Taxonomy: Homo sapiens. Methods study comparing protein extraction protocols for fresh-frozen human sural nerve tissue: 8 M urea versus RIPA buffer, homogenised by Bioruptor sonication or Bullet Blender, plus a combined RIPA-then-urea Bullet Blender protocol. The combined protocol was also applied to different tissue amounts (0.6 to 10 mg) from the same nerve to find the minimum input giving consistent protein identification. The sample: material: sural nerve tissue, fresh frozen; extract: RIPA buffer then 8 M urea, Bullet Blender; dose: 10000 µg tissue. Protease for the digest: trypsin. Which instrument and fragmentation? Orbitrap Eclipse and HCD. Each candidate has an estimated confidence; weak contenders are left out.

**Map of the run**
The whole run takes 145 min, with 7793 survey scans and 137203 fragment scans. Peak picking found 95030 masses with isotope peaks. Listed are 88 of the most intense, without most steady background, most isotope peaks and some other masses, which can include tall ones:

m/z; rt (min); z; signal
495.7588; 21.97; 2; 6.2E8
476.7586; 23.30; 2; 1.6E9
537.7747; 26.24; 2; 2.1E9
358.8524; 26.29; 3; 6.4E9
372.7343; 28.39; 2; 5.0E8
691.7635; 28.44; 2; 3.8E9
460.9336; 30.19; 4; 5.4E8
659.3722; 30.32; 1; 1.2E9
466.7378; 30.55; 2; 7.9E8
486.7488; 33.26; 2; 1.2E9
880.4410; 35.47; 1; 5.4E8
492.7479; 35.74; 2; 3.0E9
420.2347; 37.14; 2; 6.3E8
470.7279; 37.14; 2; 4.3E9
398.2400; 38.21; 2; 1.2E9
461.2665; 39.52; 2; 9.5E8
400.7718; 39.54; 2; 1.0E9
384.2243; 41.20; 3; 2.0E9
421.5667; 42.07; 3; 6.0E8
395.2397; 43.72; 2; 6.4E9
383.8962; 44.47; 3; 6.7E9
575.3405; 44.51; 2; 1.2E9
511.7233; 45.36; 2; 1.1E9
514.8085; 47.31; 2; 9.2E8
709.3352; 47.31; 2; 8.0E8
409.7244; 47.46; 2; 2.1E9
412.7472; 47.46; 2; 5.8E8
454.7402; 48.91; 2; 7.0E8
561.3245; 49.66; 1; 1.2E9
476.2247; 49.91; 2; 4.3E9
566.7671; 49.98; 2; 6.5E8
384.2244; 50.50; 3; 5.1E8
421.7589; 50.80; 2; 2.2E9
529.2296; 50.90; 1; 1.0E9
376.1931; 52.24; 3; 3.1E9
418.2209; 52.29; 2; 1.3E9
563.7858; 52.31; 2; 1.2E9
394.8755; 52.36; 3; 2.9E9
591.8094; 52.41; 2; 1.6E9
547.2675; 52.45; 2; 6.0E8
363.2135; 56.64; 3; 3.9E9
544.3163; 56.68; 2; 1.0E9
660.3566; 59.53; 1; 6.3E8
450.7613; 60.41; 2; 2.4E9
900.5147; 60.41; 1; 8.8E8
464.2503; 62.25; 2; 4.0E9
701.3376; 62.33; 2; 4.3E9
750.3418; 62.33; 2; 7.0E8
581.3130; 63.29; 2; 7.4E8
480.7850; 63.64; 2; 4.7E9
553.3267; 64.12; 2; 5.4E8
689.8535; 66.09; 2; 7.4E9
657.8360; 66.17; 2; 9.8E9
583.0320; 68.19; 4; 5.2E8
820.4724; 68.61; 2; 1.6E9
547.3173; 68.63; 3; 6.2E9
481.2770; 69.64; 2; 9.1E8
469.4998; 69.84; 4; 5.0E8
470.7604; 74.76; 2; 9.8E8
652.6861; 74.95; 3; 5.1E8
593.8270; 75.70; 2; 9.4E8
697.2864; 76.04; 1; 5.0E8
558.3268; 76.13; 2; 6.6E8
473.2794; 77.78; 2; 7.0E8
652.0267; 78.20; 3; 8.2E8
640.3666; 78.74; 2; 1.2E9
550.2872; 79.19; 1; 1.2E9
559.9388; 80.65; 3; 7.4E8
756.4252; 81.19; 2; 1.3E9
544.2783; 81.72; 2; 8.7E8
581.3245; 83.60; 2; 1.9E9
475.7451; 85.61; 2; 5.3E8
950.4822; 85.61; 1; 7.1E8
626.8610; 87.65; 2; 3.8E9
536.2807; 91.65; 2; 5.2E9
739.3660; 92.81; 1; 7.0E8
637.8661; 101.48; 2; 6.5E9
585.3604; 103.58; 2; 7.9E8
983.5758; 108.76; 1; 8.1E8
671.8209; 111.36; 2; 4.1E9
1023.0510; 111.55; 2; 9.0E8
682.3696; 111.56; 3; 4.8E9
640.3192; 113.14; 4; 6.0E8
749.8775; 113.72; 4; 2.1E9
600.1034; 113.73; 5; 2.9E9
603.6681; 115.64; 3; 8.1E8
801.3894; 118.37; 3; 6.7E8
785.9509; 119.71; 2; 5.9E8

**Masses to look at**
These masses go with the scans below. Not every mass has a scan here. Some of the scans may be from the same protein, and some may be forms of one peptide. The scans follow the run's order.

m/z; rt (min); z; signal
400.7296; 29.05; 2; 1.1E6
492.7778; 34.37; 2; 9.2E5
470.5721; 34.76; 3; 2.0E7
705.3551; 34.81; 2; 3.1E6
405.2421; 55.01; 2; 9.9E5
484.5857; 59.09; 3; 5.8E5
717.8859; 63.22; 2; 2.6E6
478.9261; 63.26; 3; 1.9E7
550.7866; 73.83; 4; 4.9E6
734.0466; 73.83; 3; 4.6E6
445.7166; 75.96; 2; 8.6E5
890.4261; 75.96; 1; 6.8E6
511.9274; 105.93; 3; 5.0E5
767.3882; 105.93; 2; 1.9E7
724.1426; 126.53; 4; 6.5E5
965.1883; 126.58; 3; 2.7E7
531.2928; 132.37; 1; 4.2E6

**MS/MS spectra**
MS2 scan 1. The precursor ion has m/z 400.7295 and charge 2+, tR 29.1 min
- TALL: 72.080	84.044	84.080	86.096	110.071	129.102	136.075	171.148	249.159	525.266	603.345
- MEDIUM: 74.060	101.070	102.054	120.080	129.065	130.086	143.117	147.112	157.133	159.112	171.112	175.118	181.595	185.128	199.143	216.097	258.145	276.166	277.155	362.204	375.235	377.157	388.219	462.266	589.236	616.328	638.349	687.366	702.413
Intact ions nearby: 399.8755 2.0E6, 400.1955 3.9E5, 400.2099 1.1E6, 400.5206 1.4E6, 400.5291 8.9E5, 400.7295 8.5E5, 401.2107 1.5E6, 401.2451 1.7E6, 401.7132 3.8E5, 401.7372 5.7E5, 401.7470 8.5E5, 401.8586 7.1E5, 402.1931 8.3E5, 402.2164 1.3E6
Peak assignments: imm(V) (72.080), imm(E-H2O) (84.044), imm(K-NH3) (84.080), imm(L/I) (86.096), imm(E) (102.054), y1-H2O (129.102), y1-NH3 (130.086), y1 (147.112), a2 (157.133), b2 (185.128), y4 (388.219), y6 (616.328), y7 (687.366)
Match: IAVEGPSK (40%) / LAVEGPSK (40%) / anything else (20%)

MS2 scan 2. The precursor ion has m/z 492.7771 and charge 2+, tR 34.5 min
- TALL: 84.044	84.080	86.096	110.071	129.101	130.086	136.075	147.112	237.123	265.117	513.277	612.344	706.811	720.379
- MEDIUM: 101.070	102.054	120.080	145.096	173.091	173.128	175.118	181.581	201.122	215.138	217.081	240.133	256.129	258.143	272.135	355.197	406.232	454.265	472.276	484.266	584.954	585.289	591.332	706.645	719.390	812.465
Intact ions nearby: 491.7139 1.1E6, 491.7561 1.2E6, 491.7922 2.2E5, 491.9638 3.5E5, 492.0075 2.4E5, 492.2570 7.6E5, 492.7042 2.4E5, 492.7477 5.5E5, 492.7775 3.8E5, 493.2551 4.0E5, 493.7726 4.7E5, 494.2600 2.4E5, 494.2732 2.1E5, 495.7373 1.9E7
Peak assignments: a2 (145.096), b2 (173.091), y1 (175.118), b3-H2O (256.129), b4-H2O (355.197), b5-H2O (454.265), b5 (472.276), precursor-NH3^2+ (484.266), y5 (513.277), y6 (612.344), y8 (812.465)
Match: TATVVPPSGR (80%) / anything else (20%)

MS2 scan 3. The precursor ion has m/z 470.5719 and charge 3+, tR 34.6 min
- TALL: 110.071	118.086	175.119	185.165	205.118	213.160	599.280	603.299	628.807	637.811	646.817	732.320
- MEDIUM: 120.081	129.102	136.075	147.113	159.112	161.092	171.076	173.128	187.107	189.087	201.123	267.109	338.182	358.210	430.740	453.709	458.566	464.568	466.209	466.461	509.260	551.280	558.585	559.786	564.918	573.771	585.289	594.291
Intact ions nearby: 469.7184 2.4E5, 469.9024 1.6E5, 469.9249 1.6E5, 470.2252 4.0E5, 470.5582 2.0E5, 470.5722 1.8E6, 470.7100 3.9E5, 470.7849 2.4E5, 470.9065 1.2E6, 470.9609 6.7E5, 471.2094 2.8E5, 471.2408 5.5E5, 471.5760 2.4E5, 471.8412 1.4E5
Peak assignments: imm(H) (110.071), y1 (118.086), TS-CO internal (161.092), TS-H2O internal (171.076), SL-CO internal (173.128), a2 (185.165), y2-H2O (187.107), TS internal (189.087), SL internal (201.123), y2 (205.118), b2 (213.160), HE internal (267.109), HSL internal (338.182), precursor-H2O^3+ (464.568), b9^2+ (509.260), b10^2+ (559.786), b11-H2O^2+ (594.291), y11^2+ (599.280), b11^2+ (603.299), b12-H2O^2+ (637.811), b12^2+ (646.817)
Match: LVSNHSLHETSSV (75%) / anything else (25%)

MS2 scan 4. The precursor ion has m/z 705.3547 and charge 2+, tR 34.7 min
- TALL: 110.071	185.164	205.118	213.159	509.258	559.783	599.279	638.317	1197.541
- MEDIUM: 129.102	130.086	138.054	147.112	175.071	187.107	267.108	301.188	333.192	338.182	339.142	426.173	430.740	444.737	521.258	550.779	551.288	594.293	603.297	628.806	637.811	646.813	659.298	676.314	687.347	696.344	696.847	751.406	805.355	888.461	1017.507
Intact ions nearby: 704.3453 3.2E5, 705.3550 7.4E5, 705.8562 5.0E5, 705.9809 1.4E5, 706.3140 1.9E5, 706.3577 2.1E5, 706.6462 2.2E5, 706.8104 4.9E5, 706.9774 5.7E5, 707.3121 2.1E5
Peak assignments: imm(H) (110.071), SS internal (175.071), a2 (185.164), y2-H2O (187.107), y2 (205.118), b2 (213.159), HE internal (267.108), HSL internal (338.182), SNH internal (339.142), SNHS internal (426.173), b8^2+ (444.737), b9^2+ (509.258), b10-H2O^2+ (550.779), b5 (551.288), b10^2+ (559.783), b11-H2O^2+ (594.293), y11^2+ (599.279), b11^2+ (603.297), b12-H2O^2+ (637.811), b6 (638.317), b12^2+ (646.813), y6 (659.298), precursor-H2O^2+ (696.344), precursor-H2O^2+ isotope (696.847), b7 (751.406), b8 (888.461), b9 (1017.507), y11 (1197.541)
Match: LVSNHSLHETSSV (99%)

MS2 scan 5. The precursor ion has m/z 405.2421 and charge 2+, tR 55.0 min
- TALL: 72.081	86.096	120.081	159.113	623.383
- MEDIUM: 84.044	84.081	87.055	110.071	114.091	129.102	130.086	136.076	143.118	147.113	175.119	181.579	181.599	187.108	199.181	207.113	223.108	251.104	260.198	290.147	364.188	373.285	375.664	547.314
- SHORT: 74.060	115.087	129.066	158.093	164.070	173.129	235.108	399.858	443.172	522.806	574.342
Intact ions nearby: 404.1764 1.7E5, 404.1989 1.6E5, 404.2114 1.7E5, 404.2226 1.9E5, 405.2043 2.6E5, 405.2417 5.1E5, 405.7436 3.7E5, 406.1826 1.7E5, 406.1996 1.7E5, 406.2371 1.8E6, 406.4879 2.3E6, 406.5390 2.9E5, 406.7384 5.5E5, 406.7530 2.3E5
Peak assignments: imm(V) (72.081), imm(K-NH3) (84.081), imm(L/I) (86.096), y1-H2O (129.102), y1-NH3 (130.086), imm(Y) (136.076), y1 (147.113), a2 (159.113), b2 (187.108), SY-CO internal (223.108), SY internal (251.104), y2 (260.198), SYL internal (364.188), y3 (373.285), y5 (623.383)
Match: SVSYLLK (90%)

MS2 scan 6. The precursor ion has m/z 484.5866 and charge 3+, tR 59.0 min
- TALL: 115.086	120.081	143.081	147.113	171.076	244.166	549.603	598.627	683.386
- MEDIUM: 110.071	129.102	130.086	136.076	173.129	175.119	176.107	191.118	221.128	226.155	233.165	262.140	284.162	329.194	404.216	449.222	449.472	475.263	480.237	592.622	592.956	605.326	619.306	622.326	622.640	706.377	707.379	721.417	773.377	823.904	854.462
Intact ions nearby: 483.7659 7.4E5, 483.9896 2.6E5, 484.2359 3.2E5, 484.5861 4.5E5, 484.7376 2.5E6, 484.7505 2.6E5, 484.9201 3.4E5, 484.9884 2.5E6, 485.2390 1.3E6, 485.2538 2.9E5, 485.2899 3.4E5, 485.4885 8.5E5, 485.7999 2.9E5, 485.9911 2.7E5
Peak assignments: y1 (175.119)
Match: GGPGERGPRGTPGTR (20%) / AGNN(+0.98)M(+15.99)LLVGVHGPR (15%) / anything else (65%)

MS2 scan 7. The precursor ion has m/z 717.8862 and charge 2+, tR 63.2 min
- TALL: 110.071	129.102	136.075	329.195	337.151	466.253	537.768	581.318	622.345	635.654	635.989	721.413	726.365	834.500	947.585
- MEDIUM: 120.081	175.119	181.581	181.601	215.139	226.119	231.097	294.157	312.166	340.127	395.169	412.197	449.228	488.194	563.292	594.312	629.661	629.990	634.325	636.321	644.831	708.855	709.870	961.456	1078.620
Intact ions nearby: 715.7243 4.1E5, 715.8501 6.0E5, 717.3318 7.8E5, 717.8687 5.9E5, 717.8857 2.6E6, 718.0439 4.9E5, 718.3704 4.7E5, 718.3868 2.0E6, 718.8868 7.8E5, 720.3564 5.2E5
Peak assignments: imm(H) (110.071), y1 (175.119), GVH internal (294.157), y3-NH3 (312.166), y3 (329.195), b4-NH3 (340.127), y4-NH3 (449.228), y4 (466.253), b5 (488.194), y6 (622.345), y7 (721.413), y8 (834.500), y9 (947.585), y10 (1078.620)
Match: AGNNMLLVGVHGPR (99%)

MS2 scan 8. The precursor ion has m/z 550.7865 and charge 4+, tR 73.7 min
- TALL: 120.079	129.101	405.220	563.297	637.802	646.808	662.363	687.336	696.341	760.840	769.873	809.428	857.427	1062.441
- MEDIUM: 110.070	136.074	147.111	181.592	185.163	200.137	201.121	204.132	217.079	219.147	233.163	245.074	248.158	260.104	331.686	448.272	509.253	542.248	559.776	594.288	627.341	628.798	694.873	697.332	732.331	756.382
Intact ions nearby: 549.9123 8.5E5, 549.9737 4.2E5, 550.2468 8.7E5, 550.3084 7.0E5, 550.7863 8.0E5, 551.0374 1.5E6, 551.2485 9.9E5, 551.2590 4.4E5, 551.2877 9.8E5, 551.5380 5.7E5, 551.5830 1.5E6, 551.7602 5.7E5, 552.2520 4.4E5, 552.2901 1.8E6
Against scan 4, the neutral mass is about 790.42 Da heavier. Shared peaks include that scan's b9^2+, b10^2+ and b12^2+.
Peak assignments: imm(H) (110.070), imm(F) (120.079), y1-H2O (129.101), y1 (147.111), a2 (185.163), SL internal (201.121), y2 (248.158), y6^2+ (331.686), y7^2+ (405.220), y4 (448.272), b9^2+ (509.253), b10^2+ (559.776), y5 (563.297), b11-H2O^2+ (594.288), b12-H2O^2+ (637.802), b12^2+ (646.808), y6 (662.363), b13-H2O^2+ (687.336), b13^2+ (696.341), b14^2+ (769.873), y7 (809.428)
Match: LVSNHSLHETSSVFVDSLTK (90%)

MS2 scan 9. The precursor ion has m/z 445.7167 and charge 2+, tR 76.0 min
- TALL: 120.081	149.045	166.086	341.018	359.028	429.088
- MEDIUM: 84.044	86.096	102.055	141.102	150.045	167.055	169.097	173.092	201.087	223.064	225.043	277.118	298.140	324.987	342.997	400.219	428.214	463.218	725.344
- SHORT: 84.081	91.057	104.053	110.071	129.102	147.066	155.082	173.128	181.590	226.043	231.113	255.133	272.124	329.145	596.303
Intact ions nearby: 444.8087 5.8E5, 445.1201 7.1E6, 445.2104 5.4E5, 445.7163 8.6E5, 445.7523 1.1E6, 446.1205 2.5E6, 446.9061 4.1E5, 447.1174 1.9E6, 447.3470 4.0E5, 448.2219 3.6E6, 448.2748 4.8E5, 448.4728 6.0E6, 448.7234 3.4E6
Peak assignments: imm(E-H2O) (84.044), imm(E) (102.055), imm(F) (120.081), y1 (166.086), a2 (173.092), b2 (201.087), b3 (272.124), y2-H2O (277.118), PAE internal (298.140), b4 (329.145), a5 (400.219), b5 (428.214), y4 (463.218), b7 (596.303), b8 (725.344)
Match: AEAGVPAEF (99%)

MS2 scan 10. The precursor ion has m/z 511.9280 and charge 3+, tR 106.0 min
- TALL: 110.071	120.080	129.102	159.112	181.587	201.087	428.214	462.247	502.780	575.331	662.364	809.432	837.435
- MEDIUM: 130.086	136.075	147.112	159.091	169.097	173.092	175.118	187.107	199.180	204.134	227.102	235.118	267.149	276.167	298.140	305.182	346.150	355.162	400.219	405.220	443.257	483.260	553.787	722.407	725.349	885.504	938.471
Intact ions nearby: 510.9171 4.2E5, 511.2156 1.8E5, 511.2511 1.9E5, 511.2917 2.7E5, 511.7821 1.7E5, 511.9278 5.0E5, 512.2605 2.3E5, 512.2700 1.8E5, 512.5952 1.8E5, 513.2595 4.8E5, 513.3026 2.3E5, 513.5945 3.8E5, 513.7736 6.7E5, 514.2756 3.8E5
Compared with scan 9, the neutral mass is about 643.34 Da heavier. Shared peaks include that scan's b2, b5 and b8. Shifted by that mass: that scan's y1 to 809.432 (y6 here).
Peak assignments: imm(F) (120.080), imm(W) (159.091), PA internal (169.097), a2 (173.092), y1 (175.118), b2 (201.087), y2 (276.167), PAE internal (298.140), a5 (400.219), y6^2+ (405.220), b5 (428.214), y3 (462.247), y9^2+ (553.787), y4 (575.331), y5 (662.364), b8 (725.349), y6 (809.432), y7 (938.471)
Match: AEAGVPAEFSIWTR (99%)

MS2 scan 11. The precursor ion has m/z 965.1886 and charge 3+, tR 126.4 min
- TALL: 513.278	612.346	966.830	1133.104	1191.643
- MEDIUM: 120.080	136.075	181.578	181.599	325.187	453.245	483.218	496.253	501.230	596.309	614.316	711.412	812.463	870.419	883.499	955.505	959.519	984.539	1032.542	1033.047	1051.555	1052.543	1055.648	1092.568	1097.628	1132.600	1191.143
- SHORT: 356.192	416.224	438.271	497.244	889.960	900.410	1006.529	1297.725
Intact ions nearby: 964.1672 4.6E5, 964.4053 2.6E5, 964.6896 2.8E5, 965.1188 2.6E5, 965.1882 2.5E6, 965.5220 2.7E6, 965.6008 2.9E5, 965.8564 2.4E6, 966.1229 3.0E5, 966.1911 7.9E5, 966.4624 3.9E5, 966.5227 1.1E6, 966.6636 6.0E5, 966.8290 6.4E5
Peak assignments: PIN internal (325.187), y4 (416.224), IPIN internal (438.271), b6-H2O (483.218), y5-NH3 (496.253), b6 (501.230), y5 (513.278), b7-H2O (596.309), y6 (612.346), b7 (614.316), y7 (711.412), y8 (812.463), y9 (883.499), precursor-NH3^3+ (959.519), y10 (984.539), y11 (1097.628)
Match: VGSAADIPINISETDLSLLTATVVPPSGR (90%)

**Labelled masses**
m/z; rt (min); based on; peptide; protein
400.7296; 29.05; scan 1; IAVEGPSK (only a guess); FLNA (or a close relative), if the peptide is right
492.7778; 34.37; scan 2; TATVVPPSGR (uncertain); FLNA, if the peptide is right
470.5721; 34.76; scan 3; LVSNHSLHETSSV (uncertain); FLNA, if the peptide is right
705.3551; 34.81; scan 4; LVSNHSLHETSSV; FLNA
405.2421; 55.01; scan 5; SVSYLLK; FLNA
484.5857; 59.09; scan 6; GGPGERGPRGTPGTR (only a guess); -
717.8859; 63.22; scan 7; AGNNMLLVGVHGPR; FLNA
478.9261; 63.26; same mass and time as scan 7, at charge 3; AGNNMLLVGVHGPR; FLNA
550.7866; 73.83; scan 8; LVSNHSLHETSSVFVDSLTK; FLNA
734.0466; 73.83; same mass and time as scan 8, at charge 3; LVSNHSLHETSSVFVDSLTK; FLNA
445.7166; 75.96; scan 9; AEAGVPAEF; FLNA
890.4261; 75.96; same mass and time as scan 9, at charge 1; AEAGVPAEF; FLNA
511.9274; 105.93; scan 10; AEAGVPAEFSIWTR; FLNA
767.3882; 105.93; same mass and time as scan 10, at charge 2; AEAGVPAEFSIWTR; FLNA
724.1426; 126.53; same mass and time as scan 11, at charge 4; VGSAADIPINISETDLSLLTATVVPPSGR; FLNA
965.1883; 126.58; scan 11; VGSAADIPINISETDLSLLTATVVPPSGR; FLNA
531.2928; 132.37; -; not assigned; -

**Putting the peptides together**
- Scans 4, 5, 7, 8, 9, 10 and 11: 7 peptides of Filamin-A (FLNA, P21333). These scans cover residues 1965-1993, 2251-2264, 2521-2540, 2585-2598 and 2615-2621 of its 2647 residues. Scans 1, 2 and 3 may belong here too.